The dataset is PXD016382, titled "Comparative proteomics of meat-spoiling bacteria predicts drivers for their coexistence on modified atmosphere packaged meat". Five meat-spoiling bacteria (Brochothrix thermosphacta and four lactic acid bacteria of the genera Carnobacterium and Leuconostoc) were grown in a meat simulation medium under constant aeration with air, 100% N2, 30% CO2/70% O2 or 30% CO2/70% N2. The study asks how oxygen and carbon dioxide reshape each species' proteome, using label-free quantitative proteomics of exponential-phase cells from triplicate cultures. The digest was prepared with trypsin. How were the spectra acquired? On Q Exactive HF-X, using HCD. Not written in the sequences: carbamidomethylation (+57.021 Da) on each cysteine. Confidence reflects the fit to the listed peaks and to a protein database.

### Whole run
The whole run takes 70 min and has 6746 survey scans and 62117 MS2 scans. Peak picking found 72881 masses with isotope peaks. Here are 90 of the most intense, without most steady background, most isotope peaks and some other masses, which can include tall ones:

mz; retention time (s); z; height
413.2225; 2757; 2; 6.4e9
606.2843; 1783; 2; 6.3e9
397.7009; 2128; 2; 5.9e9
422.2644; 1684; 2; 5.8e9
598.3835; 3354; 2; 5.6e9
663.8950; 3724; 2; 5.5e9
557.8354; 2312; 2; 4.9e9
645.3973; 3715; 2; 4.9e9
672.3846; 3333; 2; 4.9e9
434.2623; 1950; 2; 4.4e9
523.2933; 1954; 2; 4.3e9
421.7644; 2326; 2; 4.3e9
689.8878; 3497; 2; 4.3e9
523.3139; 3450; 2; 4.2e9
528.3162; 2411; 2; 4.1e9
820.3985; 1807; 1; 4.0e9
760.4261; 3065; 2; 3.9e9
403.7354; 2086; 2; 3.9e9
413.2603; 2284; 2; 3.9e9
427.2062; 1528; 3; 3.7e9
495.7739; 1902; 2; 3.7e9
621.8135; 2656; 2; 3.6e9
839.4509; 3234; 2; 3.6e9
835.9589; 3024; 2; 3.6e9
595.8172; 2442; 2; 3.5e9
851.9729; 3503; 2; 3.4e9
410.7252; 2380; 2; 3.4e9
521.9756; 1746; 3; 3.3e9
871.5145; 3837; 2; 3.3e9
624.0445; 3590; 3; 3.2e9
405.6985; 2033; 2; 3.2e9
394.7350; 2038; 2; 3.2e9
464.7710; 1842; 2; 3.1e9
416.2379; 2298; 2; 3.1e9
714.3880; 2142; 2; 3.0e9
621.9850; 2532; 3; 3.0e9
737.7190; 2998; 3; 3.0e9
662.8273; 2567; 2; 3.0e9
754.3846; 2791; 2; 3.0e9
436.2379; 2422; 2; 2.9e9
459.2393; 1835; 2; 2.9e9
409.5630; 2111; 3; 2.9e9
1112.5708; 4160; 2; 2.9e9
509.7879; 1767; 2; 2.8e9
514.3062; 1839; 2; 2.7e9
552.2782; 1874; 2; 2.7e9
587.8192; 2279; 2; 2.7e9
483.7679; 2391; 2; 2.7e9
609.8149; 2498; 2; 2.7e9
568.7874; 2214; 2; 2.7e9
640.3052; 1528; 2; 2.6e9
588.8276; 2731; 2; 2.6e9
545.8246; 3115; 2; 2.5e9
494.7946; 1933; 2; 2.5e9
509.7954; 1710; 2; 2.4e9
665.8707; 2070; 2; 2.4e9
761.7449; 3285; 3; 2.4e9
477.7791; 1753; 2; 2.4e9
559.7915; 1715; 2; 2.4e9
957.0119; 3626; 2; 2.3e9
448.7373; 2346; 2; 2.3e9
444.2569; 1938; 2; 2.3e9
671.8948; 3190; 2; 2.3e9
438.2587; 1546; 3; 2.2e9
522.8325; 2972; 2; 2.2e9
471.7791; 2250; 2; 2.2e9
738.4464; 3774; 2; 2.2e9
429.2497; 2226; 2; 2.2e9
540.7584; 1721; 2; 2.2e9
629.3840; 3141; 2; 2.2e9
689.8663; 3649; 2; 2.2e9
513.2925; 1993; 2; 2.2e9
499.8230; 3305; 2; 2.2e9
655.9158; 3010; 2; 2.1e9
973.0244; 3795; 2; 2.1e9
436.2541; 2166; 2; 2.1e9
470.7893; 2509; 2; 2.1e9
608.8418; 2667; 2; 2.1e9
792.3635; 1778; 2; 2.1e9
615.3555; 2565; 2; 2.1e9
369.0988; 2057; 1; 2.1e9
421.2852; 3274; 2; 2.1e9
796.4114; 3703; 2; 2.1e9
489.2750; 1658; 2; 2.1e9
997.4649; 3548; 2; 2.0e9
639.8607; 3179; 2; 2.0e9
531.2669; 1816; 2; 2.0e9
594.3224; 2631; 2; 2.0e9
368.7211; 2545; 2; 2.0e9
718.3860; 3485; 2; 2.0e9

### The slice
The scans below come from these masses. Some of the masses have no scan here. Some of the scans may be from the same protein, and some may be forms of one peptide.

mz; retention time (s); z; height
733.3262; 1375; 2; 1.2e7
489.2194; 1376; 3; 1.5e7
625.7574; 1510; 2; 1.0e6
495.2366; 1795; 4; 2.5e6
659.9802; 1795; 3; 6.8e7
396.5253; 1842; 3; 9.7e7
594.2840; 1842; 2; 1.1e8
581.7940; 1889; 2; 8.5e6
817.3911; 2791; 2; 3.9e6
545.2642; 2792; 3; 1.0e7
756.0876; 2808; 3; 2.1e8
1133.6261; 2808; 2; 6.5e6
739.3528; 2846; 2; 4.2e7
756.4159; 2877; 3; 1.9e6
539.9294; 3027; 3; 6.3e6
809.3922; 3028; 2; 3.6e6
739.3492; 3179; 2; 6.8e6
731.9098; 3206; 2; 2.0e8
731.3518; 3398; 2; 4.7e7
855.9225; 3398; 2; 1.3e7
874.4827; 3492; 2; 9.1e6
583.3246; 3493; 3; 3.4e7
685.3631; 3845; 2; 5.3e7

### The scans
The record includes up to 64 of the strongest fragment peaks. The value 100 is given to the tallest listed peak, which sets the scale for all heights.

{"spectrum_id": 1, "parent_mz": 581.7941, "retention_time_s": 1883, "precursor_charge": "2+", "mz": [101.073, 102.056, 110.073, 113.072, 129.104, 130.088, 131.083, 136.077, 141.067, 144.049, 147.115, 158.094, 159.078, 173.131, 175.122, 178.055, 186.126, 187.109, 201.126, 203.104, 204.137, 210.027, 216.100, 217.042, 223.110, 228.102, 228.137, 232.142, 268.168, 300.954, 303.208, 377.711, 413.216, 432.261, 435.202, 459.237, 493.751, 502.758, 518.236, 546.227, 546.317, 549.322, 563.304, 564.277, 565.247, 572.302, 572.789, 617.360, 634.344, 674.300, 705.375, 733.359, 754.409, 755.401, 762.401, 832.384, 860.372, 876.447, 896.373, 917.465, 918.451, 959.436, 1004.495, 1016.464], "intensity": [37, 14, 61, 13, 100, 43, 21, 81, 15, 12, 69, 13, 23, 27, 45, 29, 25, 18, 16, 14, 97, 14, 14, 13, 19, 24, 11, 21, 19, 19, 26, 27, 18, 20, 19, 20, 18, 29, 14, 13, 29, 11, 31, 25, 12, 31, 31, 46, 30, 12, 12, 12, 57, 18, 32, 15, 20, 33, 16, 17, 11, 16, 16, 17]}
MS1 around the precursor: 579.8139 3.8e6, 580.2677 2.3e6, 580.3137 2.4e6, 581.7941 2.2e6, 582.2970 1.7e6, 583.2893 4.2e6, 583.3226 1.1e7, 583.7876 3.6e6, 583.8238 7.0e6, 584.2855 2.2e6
Matched peaks: 147.115 y_1 +K, 204.137 y_2 +G, 303.208 y_3 +V, 546.317 y_5 +GW, 754.409 y_7 +HA, 377.711 y_7(2+), 917.465 y_8 +Y, 459.237 y_8(2+), 1004.495 y_9 +S, 502.758 y_9(2+), 159.078 b_2 +GT, 546.227 b_5 +SYH, 674.300 b_7 +AG, 860.372 b_8 +W, 959.436 b_9 +V, 1016.464 b_10 +G, 129.104 y_1-H2O, 130.088 y_1-NH3, 186.126 y_2-H2O, 187.109 y_2-NH3, 493.751 y_9-H2O(2+), 141.067 b_2-H2O, 228.102 b_3-H2O, 131.083 a_2, 518.236 a_5, 832.384 a_8, 572.789 p-H2O(2+), 110.073 Imm-H, 136.077 Imm-Y
ID: GTSYHAGWVGK
Reliability: 0.99
Next best: none found
From: Glutamine--fructose-6-phosphate aminotransferase [isomerizing] (glmS, A0A5F0MH84)

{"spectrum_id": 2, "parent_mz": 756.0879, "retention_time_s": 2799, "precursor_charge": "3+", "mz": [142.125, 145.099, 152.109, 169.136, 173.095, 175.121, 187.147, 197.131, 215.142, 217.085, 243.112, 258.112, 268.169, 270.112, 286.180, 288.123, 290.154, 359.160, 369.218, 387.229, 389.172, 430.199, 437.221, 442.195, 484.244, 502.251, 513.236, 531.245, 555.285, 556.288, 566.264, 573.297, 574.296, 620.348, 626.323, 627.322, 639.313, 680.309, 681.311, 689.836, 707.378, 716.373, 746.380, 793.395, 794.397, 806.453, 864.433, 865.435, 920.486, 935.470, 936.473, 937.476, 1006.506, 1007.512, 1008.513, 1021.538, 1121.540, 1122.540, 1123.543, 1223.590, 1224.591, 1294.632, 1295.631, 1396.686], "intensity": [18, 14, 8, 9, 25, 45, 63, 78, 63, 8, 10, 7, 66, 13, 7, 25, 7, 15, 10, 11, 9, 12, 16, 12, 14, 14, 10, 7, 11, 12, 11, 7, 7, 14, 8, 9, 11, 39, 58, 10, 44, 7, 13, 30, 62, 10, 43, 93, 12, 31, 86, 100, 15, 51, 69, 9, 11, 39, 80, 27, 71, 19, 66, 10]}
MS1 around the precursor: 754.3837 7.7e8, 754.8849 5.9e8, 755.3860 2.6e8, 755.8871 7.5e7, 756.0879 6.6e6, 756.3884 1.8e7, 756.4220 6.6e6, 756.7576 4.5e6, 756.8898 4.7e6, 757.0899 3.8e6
Matched peaks: 175.121 y_1 +R, 620.348 y_6, 707.378 y_7 +S, 806.453 y_8 +V, 920.486 y_9 +N, 1021.538 y_10 +T
ID: INQLNHPTLTITNVSGSTLSR
Reliability: 0.90
Next best: none found
From: Glutamine--fructose-6-phosphate aminotransferase [isomerizing] (glmS, A0A5F0MH84)

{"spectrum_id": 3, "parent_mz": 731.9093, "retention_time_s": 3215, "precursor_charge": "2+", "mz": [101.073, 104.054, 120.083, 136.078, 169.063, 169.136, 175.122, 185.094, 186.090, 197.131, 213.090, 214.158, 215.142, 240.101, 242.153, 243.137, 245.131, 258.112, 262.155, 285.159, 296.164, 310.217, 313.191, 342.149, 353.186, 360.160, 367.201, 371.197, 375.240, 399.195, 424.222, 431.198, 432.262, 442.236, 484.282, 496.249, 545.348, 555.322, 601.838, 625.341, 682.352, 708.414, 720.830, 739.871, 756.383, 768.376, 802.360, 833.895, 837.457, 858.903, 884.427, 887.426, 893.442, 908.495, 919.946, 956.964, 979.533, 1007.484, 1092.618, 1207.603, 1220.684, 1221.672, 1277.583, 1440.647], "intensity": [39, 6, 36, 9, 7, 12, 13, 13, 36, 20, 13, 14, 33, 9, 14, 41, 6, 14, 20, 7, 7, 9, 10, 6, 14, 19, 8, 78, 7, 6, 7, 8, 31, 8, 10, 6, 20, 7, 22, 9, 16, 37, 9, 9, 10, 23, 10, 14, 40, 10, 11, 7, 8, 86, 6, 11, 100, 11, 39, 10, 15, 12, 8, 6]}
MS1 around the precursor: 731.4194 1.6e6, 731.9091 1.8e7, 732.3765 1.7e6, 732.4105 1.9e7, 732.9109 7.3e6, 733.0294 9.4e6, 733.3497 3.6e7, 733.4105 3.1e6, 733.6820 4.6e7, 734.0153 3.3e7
Matched peaks: 175.122 y_1 +R, 262.155 y_2 +S, 375.240 y_3 +I, 432.262 y_4 +G, 545.348 y_5 +L, 708.414 y_6 +Y, 837.457 y_7 +E, 908.495 y_8 +A, 979.533 y_9 +A, 1092.618 y_10 +L, 1220.684 y_11 +Q, 243.137 b_2 +LE, 371.197 b_3 +Q, 484.282 b_4 +L, 555.322 b_5 +A, 245.131 y_2-NH3, 601.838 y_11-H2O(2+), 353.186 b_3-H2O, 215.142 a_2, 214.158 internal QL-CO, 240.101 internal EQ-H2O, 242.153 internal QL, 258.112 internal EQ, 313.191 internal QLA, 442.236 internal EQLA, 101.073 Imm-Q, 136.078 Imm-Y
ID: LEQLAAEYLGISR
Reliability: 0.99
Next best: none found
From: Glutamine--fructose-6-phosphate aminotransferase [isomerizing] (glmS, A0A5F0MH84)

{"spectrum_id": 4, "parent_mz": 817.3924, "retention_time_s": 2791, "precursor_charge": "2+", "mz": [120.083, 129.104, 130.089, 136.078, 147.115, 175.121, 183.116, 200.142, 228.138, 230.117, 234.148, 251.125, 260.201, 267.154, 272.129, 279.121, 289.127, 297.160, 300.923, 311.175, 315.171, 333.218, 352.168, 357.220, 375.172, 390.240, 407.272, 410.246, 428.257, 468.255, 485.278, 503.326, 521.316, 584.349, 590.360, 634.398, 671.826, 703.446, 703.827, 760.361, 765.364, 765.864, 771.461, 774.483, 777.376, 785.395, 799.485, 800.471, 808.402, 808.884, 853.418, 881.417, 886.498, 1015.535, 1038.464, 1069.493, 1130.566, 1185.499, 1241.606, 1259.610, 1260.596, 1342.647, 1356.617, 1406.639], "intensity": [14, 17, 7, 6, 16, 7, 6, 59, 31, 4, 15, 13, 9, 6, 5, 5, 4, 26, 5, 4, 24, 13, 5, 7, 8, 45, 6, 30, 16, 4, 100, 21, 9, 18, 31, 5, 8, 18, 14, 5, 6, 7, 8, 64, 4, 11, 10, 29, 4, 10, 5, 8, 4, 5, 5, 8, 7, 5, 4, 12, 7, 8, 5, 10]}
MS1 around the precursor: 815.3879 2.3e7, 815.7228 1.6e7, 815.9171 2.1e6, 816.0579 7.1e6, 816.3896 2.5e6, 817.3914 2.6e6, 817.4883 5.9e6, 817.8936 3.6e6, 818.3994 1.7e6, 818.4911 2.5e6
Matched peaks: 147.115 y_1 +K, 260.201 y_2 +L, 407.272 y_3 +F, 521.316 y_4 +N, 634.398 y_5 +L, 771.461 y_6 +H, 886.498 y_7 +D, 1015.535 y_8 +E, 1130.566 y_9 +D, 1259.610 y_10 +E, 1406.639 y_11 +M[Oxidation], 703.827 y_11(2+), 228.138 b_2 +NI, 375.172 b_3 +M[Oxidation], 129.104 y_1-H2O, 130.089 y_1-NH3, 390.240 y_3-NH3, 1241.606 y_10-H2O, 1342.647 y_11-CH4SO, 671.826 y_11-CH4SO(2+), 311.175 b_3-CH4SO, 200.142 a_2, 785.395 p-CH4SO(2+), 808.884 p-NH3(2+), 120.083 Imm-F
ID: NIM[Oxidation]EDEDHLNFLK
Reliability: 0.99
Next best: none found
From: NrdH-redoxin (CKN69_03925, A0A2R7ZU28)

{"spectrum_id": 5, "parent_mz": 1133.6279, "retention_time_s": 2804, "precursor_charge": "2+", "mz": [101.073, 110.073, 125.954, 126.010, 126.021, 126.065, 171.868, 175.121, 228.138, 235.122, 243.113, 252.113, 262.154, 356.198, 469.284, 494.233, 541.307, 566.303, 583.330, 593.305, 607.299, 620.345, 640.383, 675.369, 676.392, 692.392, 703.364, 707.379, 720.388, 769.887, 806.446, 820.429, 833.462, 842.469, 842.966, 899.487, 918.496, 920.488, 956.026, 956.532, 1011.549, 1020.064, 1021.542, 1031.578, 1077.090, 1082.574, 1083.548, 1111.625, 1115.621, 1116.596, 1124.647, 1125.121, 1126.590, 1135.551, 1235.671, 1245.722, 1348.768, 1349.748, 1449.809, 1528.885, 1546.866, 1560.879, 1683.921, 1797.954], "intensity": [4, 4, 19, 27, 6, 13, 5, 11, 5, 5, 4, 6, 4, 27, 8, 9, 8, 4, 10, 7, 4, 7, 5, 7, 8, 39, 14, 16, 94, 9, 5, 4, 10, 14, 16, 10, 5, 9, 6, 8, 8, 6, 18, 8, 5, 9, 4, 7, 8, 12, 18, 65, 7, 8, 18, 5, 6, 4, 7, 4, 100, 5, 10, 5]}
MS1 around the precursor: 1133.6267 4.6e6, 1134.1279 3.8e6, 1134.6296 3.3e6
The same neutral mass as scan 2, in a different charge state and at about the same time. Recurring here: scan 2's y_1, y_6, y_7, y_8, y_9 and y_10.
Matched peaks: 175.121 y_1 +R, 262.154 y_2 +S, 620.345 y_6, 707.379 y_7 +S, 806.446 y_8 +V, 920.488 y_9 +N, 1021.542 y_10 +T, 1235.671 y_12 +TI, 1348.768 y_13 +L, 1449.809 y_14 +T, 1546.866 y_15 +P, 1683.921 y_16 +H, 842.469 y_16(2+), 1797.954 y_17 +N, 899.487 y_17(2+), 956.026 y_18(2+) +L, 1020.064 y_19(2+) +Q, 1077.090 y_20(2+) +N, 228.138 b_2 +IN, 356.198 b_3 +Q, 469.284 b_4 +L, 583.330 b_5 +N, 720.388 b_6 +H, 918.496 b_8 +PT, 1031.578 b_9 +L, 1245.722 b_11 +TI, 833.462 y_16-H2O(2+), 1011.549 y_19-NH3(2+), 566.303 b_5-NH3, 703.364 b_6-NH3, 692.392 a_6, 1125.121 p-NH3(2+), 235.122 internal HP, 243.113 internal NQ, 252.113 internal NH, 101.073 Imm-Q, 110.073 Imm-H, 842.966 y_16(2+) 13C, 956.532 y_18(2+) 13C
ID: INQLNHPTLTITNVSGSTLSR
Reliability: 0.99
Next best: none found
From: Glutamine--fructose-6-phosphate aminotransferase [isomerizing] (glmS, A0A5F0MH84)

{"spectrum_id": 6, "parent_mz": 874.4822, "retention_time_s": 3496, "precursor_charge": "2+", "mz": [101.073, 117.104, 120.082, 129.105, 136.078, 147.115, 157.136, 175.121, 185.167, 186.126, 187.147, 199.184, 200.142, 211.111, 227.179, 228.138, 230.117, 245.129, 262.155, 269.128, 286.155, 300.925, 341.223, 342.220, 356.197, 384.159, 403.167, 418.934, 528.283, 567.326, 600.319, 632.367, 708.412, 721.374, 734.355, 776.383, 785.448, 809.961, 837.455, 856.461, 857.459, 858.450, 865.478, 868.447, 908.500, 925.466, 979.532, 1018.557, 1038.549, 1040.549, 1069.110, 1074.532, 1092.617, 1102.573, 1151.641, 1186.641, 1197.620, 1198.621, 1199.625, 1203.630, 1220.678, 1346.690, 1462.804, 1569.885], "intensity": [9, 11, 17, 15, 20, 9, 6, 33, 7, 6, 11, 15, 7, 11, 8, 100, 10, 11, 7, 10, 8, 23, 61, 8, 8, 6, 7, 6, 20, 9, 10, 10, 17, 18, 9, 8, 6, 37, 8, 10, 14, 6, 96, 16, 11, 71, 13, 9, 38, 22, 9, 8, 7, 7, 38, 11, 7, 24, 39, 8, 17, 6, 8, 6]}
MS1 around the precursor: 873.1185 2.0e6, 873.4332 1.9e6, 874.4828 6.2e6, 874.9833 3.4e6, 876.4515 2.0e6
Against scan 3, this peptide measures about 285.15 Da heavier. The peaks in common include that scan's y_1, y_2, y_6, y_7, y_8, y_9, y_10 and y_11. Shifted by that mass: scan 3's b_2 to 528.283 (b_4 here).
Matched peaks: 175.121 y_1 +R, 262.155 y_2 +S, 708.412 y_6, 837.455 y_7 +E, 908.500 y_8 +A, 979.532 y_9 +A, 1092.617 y_10 +L, 1220.678 y_11 +Q, 1462.804 y_13 +LE, 809.961 y_14(2+) +R, 286.155 b_2 +ER, 528.283 b_4 +LE, 1040.549 b_9, 245.129 y_2-NH3, 269.128 b_2-NH3, 865.478 p-H2O(2+), 101.073 Imm-Q, 136.078 Imm-Y
ID: ERLEQLAAEYLGISR
Reliability: 0.99
Next best: none found
From: Glutamine--fructose-6-phosphate aminotransferase [isomerizing] (glmS, A0A5F0MH84)

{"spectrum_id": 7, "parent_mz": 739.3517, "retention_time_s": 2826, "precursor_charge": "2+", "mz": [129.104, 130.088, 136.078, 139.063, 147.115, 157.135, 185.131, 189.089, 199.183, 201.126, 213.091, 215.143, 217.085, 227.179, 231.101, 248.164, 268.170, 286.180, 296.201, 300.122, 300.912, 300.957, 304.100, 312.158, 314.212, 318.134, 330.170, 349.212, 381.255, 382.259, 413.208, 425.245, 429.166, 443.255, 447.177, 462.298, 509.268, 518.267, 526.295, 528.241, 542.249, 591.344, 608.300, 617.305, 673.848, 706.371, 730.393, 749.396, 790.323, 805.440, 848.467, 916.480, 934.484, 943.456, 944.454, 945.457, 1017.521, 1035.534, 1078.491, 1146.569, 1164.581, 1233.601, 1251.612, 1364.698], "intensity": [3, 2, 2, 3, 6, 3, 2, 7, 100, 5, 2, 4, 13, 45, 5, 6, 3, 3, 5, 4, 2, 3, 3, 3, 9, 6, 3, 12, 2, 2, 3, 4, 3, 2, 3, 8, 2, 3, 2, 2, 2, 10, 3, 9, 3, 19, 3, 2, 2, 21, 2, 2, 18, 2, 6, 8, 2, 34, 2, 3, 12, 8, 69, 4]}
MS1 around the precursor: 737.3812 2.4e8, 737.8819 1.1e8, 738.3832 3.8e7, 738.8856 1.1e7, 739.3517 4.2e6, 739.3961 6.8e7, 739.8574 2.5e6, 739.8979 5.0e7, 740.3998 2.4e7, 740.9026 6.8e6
Matched peaks: 147.115 y_1 +K, 749.396 y_7, 848.467 y_8 +V, 304.100 b_3 +GMD, 130.088 y_1-NH3, 314.212 y_3-NH3, 136.078 Imm-Y
ID: GMDYYVAM[Oxidation]EAALK
Reliability: 0.90
Next best: none found
From: Glutamine--fructose-6-phosphate aminotransferase [isomerizing] (glmS, A0A5F0MH84)

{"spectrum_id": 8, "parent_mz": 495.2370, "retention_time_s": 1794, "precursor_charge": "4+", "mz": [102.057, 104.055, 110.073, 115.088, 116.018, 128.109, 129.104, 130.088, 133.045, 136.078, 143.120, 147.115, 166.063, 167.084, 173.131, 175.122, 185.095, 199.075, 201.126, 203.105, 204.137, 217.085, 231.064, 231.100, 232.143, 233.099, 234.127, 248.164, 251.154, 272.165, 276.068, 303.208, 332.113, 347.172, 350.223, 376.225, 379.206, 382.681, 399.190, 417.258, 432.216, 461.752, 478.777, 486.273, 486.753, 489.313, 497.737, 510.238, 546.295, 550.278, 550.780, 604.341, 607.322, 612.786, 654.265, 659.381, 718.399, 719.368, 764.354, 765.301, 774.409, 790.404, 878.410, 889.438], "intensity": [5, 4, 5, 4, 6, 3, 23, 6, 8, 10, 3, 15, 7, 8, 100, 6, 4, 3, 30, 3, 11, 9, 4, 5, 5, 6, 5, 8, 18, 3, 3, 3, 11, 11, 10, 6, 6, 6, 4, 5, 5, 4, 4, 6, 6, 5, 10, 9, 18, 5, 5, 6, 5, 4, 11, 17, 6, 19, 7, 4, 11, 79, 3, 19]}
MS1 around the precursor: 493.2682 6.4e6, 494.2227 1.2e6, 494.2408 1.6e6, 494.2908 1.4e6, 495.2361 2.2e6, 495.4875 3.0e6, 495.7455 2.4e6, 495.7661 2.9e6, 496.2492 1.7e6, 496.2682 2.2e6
Matched peaks: 147.115 y_1 +K, 248.164 y_2 +T, 379.206 y_3 +M, 654.265 y_5 +CD, 251.154 b_2 +IH, 350.223 b_3 +V, 550.278 b_9(2+), 129.104 y_1-H2O, 130.088 y_1-NH3, 765.301 y_6-NH3, 461.752 b_8-NH3(2+), 104.055 Imm-M, 110.073 Imm-H, 133.045 Imm-C(cam), 136.078 Imm-Y, 550.780 b_9(2+) 13C
ID: IHVYSKPNCPQCDMTK
Reliability: 0.90
Next best: none found
From: NrdH-redoxin (CKN69_03925, A0A2R7ZU28)

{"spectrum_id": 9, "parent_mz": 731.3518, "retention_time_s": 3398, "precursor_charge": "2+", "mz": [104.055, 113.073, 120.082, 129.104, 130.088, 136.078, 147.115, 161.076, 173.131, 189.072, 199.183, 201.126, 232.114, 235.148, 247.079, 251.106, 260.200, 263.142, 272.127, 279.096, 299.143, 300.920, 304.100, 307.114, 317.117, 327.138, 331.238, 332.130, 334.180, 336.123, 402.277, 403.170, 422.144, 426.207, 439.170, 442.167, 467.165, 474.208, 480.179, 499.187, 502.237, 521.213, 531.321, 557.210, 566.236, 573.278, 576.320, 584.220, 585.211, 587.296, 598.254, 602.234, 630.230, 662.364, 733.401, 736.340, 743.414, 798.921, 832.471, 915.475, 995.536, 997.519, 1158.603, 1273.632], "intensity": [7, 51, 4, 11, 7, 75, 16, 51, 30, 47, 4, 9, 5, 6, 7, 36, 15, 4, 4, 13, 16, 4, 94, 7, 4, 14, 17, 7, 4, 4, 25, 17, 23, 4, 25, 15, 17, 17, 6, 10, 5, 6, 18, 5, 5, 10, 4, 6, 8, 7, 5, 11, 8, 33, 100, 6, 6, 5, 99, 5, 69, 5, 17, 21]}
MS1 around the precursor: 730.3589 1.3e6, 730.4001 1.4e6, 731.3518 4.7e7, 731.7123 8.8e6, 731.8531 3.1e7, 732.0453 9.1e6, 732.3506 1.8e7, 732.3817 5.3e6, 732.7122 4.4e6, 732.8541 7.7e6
Against scan 7, this peptide measures about 16.00 Da lighter. Recurring here: that scan's b_3 and y_1. Moved by the same mass: scan 7's y_7 to 733.401, y_8 to 832.471.
Matched peaks: 147.115 y_1 +K, 260.200 y_2 +L, 331.238 y_3 +A, 402.277 y_4 +A, 531.321 y_5 +E, 662.364 y_6 +M, 733.401 y_7 +A, 832.471 y_8 +V, 995.536 y_9 +Y, 1158.603 y_10 +Y, 1273.632 y_11 +D, 189.072 b_2 +GM, 304.100 b_3 +D, 467.165 b_4 +Y, 630.230 b_5 +Y, 129.104 y_1-H2O, 130.088 y_1-NH3, 161.076 a_2, 439.170 a_4, 602.234 a_5, 235.148 internal YV-CO, 247.079 internal MD, 263.142 internal YV, 272.127 internal EAA, 299.143 internal YY-CO, 327.138 internal YY, 332.130 internal AME, 334.180 internal YVA, 403.170 internal AMEA, 426.207 internal YYV, 442.167 internal DYY, 104.055 Imm-M, 136.078 Imm-Y
ID: GMDYYVAMEAALK
Reliability: 0.99
Next best: none found
From: Glutamine--fructose-6-phosphate aminotransferase [isomerizing] (glmS, A0A5F0MH84)

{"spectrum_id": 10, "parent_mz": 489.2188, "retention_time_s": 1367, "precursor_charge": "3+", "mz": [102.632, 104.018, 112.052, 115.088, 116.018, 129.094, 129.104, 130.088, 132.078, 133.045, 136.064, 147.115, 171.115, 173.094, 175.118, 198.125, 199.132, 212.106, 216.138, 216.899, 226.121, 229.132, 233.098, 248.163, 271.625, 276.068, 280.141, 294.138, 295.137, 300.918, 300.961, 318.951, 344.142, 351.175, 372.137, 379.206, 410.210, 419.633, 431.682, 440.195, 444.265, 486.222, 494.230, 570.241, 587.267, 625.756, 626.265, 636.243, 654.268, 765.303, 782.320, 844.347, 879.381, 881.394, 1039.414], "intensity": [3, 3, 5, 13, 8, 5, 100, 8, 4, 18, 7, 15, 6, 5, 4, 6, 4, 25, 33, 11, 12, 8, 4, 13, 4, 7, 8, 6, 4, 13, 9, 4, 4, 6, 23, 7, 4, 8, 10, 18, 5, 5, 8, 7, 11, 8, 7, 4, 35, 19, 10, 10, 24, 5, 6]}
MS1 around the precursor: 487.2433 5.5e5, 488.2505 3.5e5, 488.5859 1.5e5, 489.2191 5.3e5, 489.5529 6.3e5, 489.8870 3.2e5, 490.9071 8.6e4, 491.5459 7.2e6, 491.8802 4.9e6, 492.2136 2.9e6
Compared with scan 8, the neutral mass is about 512.28 Da lighter. Recurring here: scan 8's y_1, y_2, y_3 and y_5. Moved by the same mass, divided by the ion's charge: that scan's b_9(2+) to 294.138 (b_5(2+) here).
Matched peaks: 147.115 y_1 +K, 248.163 y_2 +T, 379.206 y_3 +M, 494.230 y_4 +D, 654.268 y_5 +C, 782.320 y_6 +Q, 879.381 y_7 +P, 440.195 y_7(2+), 1039.414 y_8 +C, 625.756 y_10(2+) +PN, 216.138 b_2 +SK, 587.267 b_5 +PNC, 294.138 b_5(2+), 129.104 y_1-H2O, 130.088 y_1-NH3, 765.303 y_6-NH3, 431.682 y_7-NH3(2+), 198.125 b_2-H2O, 410.210 b_4-NH3, 570.241 b_5-NH3, 212.106 internal PN, 226.121 internal PQ, 233.098 internal MT, 276.068 internal CD, 372.137 internal PNC, 133.045 Imm-C(cam)
ID: SKPNCPQCDMTK
Reliability: 0.99
Next best: none found
From: NrdH-redoxin (CKN69_03925, A0A2R7ZU28)

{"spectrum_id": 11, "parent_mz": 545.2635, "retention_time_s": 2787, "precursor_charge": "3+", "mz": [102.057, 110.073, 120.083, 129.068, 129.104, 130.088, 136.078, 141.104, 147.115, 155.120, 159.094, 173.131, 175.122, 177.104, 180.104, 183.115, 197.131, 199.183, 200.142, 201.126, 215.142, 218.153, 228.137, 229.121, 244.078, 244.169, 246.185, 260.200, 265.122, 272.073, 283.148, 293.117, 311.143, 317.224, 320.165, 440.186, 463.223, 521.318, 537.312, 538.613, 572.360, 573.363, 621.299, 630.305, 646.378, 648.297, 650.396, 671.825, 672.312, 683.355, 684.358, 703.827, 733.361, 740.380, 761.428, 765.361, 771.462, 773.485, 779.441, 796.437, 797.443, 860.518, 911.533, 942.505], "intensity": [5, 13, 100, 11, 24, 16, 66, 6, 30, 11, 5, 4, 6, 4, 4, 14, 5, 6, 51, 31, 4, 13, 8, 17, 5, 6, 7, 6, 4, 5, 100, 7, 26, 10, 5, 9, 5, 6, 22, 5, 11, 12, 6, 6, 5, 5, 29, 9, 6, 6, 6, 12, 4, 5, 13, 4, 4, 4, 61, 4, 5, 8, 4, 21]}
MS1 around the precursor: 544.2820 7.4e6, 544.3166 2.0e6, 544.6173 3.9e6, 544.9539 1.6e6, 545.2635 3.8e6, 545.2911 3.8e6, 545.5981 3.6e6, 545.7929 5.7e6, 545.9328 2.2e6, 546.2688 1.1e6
The same neutral mass as scan 4, in a different charge state and at about the same time. The peaks in common include that scan's b_2, y_1, y_2, y_4, y_6 and y_11(2+).
Matched peaks: 147.115 y_1 +K, 260.200 y_2 +L, 521.318 y_4 +NF, 771.462 y_6 +HL, 630.305 y_10(2+), 703.827 y_11(2+) +M[Oxidation], 228.137 b_2 +NI, 129.104 y_1-H2O, 130.088 y_1-NH3, 621.299 y_10-H2O(2+), 671.825 y_11-CH4SO(2+), 200.142 a_2, 102.057 Imm-E, 110.073 Imm-H, 120.083 Imm-F
ID: NIM[Oxidation]EDEDHLNFLK
Reliability: 0.99
Next best: none found
From: NrdH-redoxin (CKN69_03925, A0A2R7ZU28)
Another precursor seems to contribute: FYELGYVAK [z=2] - 218.153 y_2, 311.143 b_2, 317.224 y_3, 440.186 b_3, 537.312 y_5, 650.396 y_6, 779.441 y_7, 942.505 y_8

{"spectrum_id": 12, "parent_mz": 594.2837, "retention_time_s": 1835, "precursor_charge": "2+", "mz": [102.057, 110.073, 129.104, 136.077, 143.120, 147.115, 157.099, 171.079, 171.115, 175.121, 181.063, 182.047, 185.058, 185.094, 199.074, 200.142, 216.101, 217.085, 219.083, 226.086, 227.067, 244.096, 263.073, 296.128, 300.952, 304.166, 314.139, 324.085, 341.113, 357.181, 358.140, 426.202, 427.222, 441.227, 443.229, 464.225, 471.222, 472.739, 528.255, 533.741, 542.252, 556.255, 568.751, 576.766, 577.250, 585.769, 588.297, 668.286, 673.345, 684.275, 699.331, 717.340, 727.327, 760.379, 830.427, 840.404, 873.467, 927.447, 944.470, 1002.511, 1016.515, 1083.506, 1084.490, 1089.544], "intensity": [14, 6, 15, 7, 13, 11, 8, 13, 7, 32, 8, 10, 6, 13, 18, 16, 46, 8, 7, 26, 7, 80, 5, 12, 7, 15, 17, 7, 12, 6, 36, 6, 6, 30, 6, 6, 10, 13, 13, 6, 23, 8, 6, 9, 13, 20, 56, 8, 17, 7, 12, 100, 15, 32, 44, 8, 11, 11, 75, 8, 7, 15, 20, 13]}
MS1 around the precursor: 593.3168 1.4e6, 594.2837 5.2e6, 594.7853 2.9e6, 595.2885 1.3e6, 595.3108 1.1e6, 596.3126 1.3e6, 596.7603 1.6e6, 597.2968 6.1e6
Matched peaks: 175.121 y_1 +R, 304.166 y_2 +E, 441.227 y_3 +H, 588.297 y_4 +F, 717.340 y_5 +E, 830.427 y_6 +I, 944.470 y_7 +N, 472.739 y_7(2+), 244.096 b_2 +NE, 358.140 b_3 +N, 471.222 b_4 +I, 699.331 y_5-H2O, 927.447 y_7-NH3, 464.225 y_7-NH3(2+), 528.255 y_8-H2O(2+), 226.086 b_2-H2O, 227.067 b_2-NH3, 341.113 b_3-NH3, 216.101 a_2, 443.229 a_4, 585.769 p-NH3(2+), 357.181 internal ENI, 102.057 Imm-E, 110.073 Imm-H
ID: NENIEFHER
Reliability: 0.99
Next best: none found
From: NrdH-redoxin (CKN69_03925, A0A2R7ZU28)

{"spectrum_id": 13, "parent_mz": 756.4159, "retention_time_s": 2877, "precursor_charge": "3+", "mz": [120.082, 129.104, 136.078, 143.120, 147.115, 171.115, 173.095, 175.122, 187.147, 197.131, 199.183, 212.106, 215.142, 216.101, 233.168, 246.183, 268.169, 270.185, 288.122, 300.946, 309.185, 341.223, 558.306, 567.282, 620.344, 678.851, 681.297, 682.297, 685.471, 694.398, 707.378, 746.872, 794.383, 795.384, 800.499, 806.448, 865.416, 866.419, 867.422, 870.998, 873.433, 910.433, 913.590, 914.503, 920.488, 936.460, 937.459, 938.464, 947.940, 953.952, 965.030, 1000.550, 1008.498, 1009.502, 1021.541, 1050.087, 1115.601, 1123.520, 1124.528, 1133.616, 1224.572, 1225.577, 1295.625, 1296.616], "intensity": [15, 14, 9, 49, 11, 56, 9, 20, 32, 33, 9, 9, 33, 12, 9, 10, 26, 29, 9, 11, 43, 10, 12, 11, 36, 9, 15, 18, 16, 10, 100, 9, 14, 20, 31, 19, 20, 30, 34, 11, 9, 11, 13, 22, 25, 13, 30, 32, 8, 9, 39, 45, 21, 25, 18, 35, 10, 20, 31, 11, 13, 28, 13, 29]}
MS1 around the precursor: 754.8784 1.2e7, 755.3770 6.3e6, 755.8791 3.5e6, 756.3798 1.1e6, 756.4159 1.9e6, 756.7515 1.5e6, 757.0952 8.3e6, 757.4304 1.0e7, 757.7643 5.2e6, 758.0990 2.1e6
Relative to scan 2, the neutral mass is about 0.98 Da heavier. The peaks in common include scan 2's y_1, y_6, y_7, y_8, y_9 and y_10.
Matched peaks: 175.122 y_1 +R, 620.344 y_6, 707.378 y_7 +S, 806.448 y_8 +V, 920.488 y_9 +N, 1021.541 y_10 +T, 1133.616 b_10, 567.282 b_5-NH3, 1115.601 b_10-H2O, 558.306 b_10-H2O(2+)
ID: IN[Deamidated]QLNHPTLTITNVSGSTLSR
Reliability: 0.70
Next best: INQLN[Deamidated]HPTLTITNVSGSTLSR (confidence 0.15); anything else (confidence 0.15)
From: Glutamine--fructose-6-phosphate aminotransferase [isomerizing] (glmS, A0A5F0MH84)

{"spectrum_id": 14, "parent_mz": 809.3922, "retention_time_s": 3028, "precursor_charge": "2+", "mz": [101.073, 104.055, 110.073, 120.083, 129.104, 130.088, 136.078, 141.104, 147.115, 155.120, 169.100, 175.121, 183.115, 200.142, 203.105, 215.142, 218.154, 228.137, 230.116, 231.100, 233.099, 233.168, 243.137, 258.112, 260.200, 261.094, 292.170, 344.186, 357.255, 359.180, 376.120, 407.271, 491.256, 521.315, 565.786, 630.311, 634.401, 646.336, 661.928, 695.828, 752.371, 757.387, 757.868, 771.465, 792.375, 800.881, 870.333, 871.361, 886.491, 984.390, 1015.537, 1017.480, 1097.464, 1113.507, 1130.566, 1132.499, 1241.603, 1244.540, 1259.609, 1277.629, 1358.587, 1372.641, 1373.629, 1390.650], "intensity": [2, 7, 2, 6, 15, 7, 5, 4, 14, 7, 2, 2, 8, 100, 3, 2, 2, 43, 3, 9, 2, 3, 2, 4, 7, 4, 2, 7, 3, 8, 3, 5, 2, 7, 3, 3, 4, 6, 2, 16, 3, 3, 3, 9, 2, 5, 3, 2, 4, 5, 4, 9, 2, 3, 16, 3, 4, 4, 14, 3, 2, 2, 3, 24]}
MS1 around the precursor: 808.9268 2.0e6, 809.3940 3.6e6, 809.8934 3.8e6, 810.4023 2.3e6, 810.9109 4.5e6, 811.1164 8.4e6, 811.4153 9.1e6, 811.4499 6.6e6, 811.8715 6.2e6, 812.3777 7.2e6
Compared with scan 11, this peptide measures about 16.00 Da lighter. The peaks in common include that scan's b_2, y_1, y_2, y_4, y_6 and y_10(2+). Shifted by that mass, divided by the ion's charge: scan 11's y_11(2+) to 695.828.
Matched peaks: 147.115 y_1 +K, 260.200 y_2 +L, 407.271 y_3 +F, 521.315 y_4 +N, 634.401 y_5 +L, 771.465 y_6 +H, 886.491 y_7 +D, 1015.537 y_8 +E, 1130.566 y_9 +D, 565.786 y_9(2+), 1259.609 y_10 +E, 630.311 y_10(2+), 1390.650 y_11 +M, 695.828 y_11(2+), 752.371 y_12(2+) +I, 228.137 b_2 +NI, 359.180 b_3 +M, 984.390 b_8, 1097.464 b_9 +L, 1358.587 b_11 +NF, 129.104 y_1-H2O, 130.088 y_1-NH3, 1241.603 y_10-H2O, 1372.641 y_11-H2O, 1373.629 y_11-NH3, 200.142 a_2, 800.881 p-NH3(2+), 233.099 internal ME-CO, 261.094 internal ME, 376.120 internal MED, 104.055 Imm-M, 110.073 Imm-H, 120.083 Imm-F
ID: NIMEDEDHLNFLK
Reliability: 0.99
Next best: none found
From: NrdH-redoxin (CKN69_03925, A0A2R7ZU28)

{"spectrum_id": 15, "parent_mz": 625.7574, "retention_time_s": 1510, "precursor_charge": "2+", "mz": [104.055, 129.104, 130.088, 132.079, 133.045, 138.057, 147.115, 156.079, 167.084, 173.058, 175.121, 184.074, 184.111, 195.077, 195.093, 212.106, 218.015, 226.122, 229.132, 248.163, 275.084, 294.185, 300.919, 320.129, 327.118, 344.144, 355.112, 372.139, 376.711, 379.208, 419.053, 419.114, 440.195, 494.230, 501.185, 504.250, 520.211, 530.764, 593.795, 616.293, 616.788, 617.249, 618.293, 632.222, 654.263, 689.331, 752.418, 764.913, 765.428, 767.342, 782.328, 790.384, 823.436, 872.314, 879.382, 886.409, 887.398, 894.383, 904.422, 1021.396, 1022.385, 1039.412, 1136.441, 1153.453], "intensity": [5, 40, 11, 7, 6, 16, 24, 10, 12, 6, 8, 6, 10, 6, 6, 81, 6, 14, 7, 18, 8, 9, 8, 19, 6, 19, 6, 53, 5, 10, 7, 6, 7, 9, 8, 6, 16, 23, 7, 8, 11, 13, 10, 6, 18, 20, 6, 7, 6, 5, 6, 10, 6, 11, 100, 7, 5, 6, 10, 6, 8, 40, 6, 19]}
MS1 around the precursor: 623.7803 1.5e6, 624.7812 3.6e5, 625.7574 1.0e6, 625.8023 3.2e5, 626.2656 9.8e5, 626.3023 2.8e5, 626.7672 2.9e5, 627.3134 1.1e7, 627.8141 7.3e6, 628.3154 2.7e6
Relative to scan 10, this peptide measures about 215.13 Da lighter. Shared peaks include scan 10's y_2, y_3, y_4, y_5, y_6, y_7, y_7(2+) and y_8. Shifted by that mass: that scan's b_5 to 372.139 (b_3 here).
Matched peaks: 147.115 y_1 +K, 248.163 y_2 +T, 379.208 y_3 +M, 494.230 y_4 +D, 654.263 y_5 +C, 782.328 y_6 +Q, 879.382 y_7 +P, 440.195 y_7(2+), 1039.412 y_8 +C, 520.211 y_8(2+), 1153.453 y_9 +N, 212.106 b_2 +PN, 372.139 b_3 +C, 872.314 b_7, 129.104 y_1-H2O, 130.088 y_1-NH3, 1021.396 y_8-H2O, 1022.385 y_8-NH3, 1136.441 y_9-NH3, 195.077 b_2-NH3, 355.112 b_3-NH3, 184.111 a_2, 344.144 a_3, 617.249 p-NH3(2+), 226.122 internal PQ, 275.084 internal NC, 501.185 internal PQCD, 632.222 internal PQCDM, 104.055 Imm-M, 133.045 Imm-C(cam)
ID: PNCPQCDMTK
Reliability: 0.99
Next best: none found
From: NrdH-redoxin (CKN69_03925, A0A2R7ZU28)

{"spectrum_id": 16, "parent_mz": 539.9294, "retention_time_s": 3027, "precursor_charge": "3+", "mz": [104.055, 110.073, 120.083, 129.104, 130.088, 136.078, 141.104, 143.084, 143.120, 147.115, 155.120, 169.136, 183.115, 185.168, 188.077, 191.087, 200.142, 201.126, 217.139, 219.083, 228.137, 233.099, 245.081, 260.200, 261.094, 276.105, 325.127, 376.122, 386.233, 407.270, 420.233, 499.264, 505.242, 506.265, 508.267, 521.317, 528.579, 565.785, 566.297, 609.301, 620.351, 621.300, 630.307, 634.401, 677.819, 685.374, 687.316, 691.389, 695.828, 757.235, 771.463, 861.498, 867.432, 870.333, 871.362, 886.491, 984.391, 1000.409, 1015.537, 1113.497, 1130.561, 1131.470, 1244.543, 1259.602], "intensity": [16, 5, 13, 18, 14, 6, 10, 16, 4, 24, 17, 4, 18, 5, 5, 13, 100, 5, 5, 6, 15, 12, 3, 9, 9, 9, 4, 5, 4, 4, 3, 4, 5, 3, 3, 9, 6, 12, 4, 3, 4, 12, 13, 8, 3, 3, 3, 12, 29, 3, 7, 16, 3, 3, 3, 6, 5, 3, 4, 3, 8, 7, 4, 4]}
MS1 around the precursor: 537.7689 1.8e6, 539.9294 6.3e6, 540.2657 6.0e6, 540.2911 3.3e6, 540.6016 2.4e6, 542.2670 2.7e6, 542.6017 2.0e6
The same neutral mass as scan 14, at another charge and at about the same time. Recurring here: that scan's y_6, y_7, y_8, y_9, y_9(2+), y_10, y_10(2+) and y_11(2+).
Matched peaks: 147.115 y_1 +K, 260.200 y_2 +L, 407.270 y_3 +F, 521.317 y_4 +N, 634.401 y_5 +L, 771.463 y_6 +H, 386.233 y_6(2+), 886.491 y_7 +D, 1015.537 y_8 +E, 508.267 y_8(2+), 1130.561 y_9 +D, 565.785 y_9(2+), 1259.602 y_10 +E, 630.307 y_10(2+), 695.828 y_11(2+) +M, 228.137 b_2 +NI, 984.391 b_8, 129.104 y_1-H2O, 130.088 y_1-NH3, 499.264 y_8-H2O(2+), 621.300 y_10-H2O(2+), 687.316 y_11-NH3(2+), 200.142 a_2, 233.099 internal ME-CO, 245.081 internal ED, 261.094 internal ME, 376.122 internal MED, 104.055 Imm-M, 110.073 Imm-H, 120.083 Imm-F
ID: NIMEDEDHLNFLK
Reliability: 0.99
Next best: none found
From: NrdH-redoxin (CKN69_03925, A0A2R7ZU28)

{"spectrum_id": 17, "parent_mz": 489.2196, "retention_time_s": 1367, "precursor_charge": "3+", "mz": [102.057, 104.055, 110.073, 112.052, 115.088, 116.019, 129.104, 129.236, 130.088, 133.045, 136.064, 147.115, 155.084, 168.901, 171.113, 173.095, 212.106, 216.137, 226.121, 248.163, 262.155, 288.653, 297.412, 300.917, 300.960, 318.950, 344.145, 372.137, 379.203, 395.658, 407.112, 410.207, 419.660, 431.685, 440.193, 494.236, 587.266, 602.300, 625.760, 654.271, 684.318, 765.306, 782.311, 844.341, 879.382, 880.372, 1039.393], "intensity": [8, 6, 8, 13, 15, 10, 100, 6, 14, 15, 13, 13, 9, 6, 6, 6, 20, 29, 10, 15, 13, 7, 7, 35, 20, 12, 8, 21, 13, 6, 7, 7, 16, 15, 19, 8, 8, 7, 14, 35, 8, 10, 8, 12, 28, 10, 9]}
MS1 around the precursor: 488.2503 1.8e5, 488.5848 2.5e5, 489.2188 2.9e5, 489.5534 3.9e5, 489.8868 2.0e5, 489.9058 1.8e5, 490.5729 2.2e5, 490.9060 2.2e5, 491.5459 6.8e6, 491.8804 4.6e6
The same precursor as scan 10 and at about the same time. The peaks in common include that scan's y_3, y_4, y_5, y_6, y_7, y_7(2+), y_8 and y_10(2+).
Matched peaks: 147.115 y_1 +K, 248.163 y_2 +T, 379.203 y_3 +M, 494.236 y_4 +D, 654.271 y_5 +C, 782.311 y_6 +Q, 879.382 y_7 +P, 440.193 y_7(2+), 1039.393 y_8 +C, 625.760 y_10(2+) +PN, 216.137 b_2 +SK, 587.266 b_5 +PNC, 684.318 b_6 +P, 129.104 y_1-H2O, 130.088 y_1-NH3, 765.306 y_6-NH3, 431.685 y_7-NH3(2+), 410.207 b_4-NH3, 372.137 internal PNC, 407.112 internal CDM, 104.055 Imm-M, 133.045 Imm-C(cam)
ID: SKPNCPQCDMTK
Reliability: 0.99
Next best: none found
From: NrdH-redoxin (CKN69_03925, A0A2R7ZU28)

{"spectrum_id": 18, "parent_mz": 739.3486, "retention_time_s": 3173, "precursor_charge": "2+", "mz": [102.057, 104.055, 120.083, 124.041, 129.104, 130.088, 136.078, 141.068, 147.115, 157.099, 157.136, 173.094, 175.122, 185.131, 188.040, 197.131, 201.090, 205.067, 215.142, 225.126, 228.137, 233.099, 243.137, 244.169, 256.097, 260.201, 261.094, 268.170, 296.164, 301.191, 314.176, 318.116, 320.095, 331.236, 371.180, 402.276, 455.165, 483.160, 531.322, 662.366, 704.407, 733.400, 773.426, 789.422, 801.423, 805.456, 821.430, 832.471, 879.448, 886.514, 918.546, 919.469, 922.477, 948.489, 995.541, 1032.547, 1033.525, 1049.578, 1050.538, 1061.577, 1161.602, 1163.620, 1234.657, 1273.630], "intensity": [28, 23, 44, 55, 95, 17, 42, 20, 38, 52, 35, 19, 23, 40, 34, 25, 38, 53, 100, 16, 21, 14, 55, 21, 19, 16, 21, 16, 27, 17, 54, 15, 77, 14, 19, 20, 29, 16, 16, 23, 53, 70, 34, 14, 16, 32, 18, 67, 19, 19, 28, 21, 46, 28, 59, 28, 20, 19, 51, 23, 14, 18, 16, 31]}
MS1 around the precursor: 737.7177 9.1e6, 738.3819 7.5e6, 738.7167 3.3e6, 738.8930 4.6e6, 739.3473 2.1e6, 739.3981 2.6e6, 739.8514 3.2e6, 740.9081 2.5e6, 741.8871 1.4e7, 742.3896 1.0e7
Against scan 9, the neutral mass is about 15.99 Da heavier. Shared peaks include scan 9's y_3, y_4, y_5, y_6, y_7, y_8, y_9 and y_11. Moved by the same mass: scan 9's b_2 to 205.067, b_3 to 320.095, b_4 to 483.160.
Matched peaks: 147.115 y_1 +K, 260.201 y_2 +L, 331.236 y_3 +A, 402.276 y_4 +A, 531.322 y_5 +E, 662.366 y_6 +M, 733.400 y_7 +A, 832.471 y_8 +V, 995.541 y_9 +Y, 1273.630 y_11 +DY, 205.067 b_2 +GM[Oxidation], 320.095 b_3 +D, 483.160 b_4 +Y, 129.104 y_1-H2O, 130.088 y_1-NH3, 141.068 b_2-CH4SO, 256.097 b_3-CH4SO, 455.165 a_4, 102.057 Imm-E, 104.055 Imm-M, 136.078 Imm-Y
ID: GM[Oxidation]DYYVAMEAALK
Reliability: 0.99
Next best: none found
From: Glutamine--fructose-6-phosphate aminotransferase [isomerizing] (glmS, A0A5F0MH84)
Another precursor seems to contribute: ELAIQTQEELFR [z=2] - 175.122 y_1, 243.137 b_2, 314.176 b_3, 821.430 y_6, 922.477 y_7, 1050.538 y_8, 1163.620 y_9, 1234.657 y_10

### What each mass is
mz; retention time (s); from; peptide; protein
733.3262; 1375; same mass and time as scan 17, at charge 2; SKPNCPQCDMTK; NrdH-redoxin (A0A2R7ZU28)
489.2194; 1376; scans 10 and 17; SKPNCPQCDMTK; NrdH-redoxin (A0A2R7ZU28)
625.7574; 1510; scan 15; PNCPQCDMTK; NrdH-redoxin (A0A2R7ZU28)
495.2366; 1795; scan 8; IHVYSKPNCPQCDMTK; NrdH-redoxin (A0A2R7ZU28)
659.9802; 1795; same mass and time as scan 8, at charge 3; IHVYSKPNCPQCDMTK; NrdH-redoxin (A0A2R7ZU28)
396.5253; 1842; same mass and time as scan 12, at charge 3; NENIEFHER; NrdH-redoxin (A0A2R7ZU28)
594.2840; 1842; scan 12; NENIEFHER; NrdH-redoxin (A0A2R7ZU28)
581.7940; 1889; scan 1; GTSYHAGWVGK; glmS
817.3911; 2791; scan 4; NIM[Oxidation]EDEDHLNFLK; NrdH-redoxin (A0A2R7ZU28)
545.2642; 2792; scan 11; NIM[Oxidation]EDEDHLNFLK; NrdH-redoxin (A0A2R7ZU28)
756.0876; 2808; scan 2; INQLNHPTLTITNVSGSTLSR; glmS
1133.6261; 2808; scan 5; INQLNHPTLTITNVSGSTLSR; glmS
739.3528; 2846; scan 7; GMDYYVAM[Oxidation]EAALK; glmS
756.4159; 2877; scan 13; IN[Deamidated]QLNHPTLTITNVSGSTLSR (site uncertain); glmS
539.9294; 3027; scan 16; NIMEDEDHLNFLK; NrdH-redoxin (A0A2R7ZU28)
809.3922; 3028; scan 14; NIMEDEDHLNFLK; NrdH-redoxin (A0A2R7ZU28)
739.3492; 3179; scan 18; GM[Oxidation]DYYVAMEAALK; glmS
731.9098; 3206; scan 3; LEQLAAEYLGISR; glmS
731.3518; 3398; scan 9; GMDYYVAMEAALK; glmS
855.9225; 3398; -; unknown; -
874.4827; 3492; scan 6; ERLEQLAAEYLGISR; glmS
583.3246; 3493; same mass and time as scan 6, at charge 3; ERLEQLAAEYLGISR; glmS
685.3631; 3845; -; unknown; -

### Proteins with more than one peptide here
- Scans 1, 2, 3, 5, 6, 7, 9, 13 and 18: 5 peptides of Glutamine--fructose-6-phosphate aminotransferase [isomerizing] (glmS, A0A5F0MH84). These scans cover residues 300-310, 361-381, 448-462 and 470-482 of its 601 residues.
- Scans 4, 8, 10, 11, 12, 14, 15, 16 and 17: 5 peptides of NrdH-redoxin (CKN69_03925, A0A2R7ZU28). These scans cover residues 4-19 and 24-45 of its 77 residues.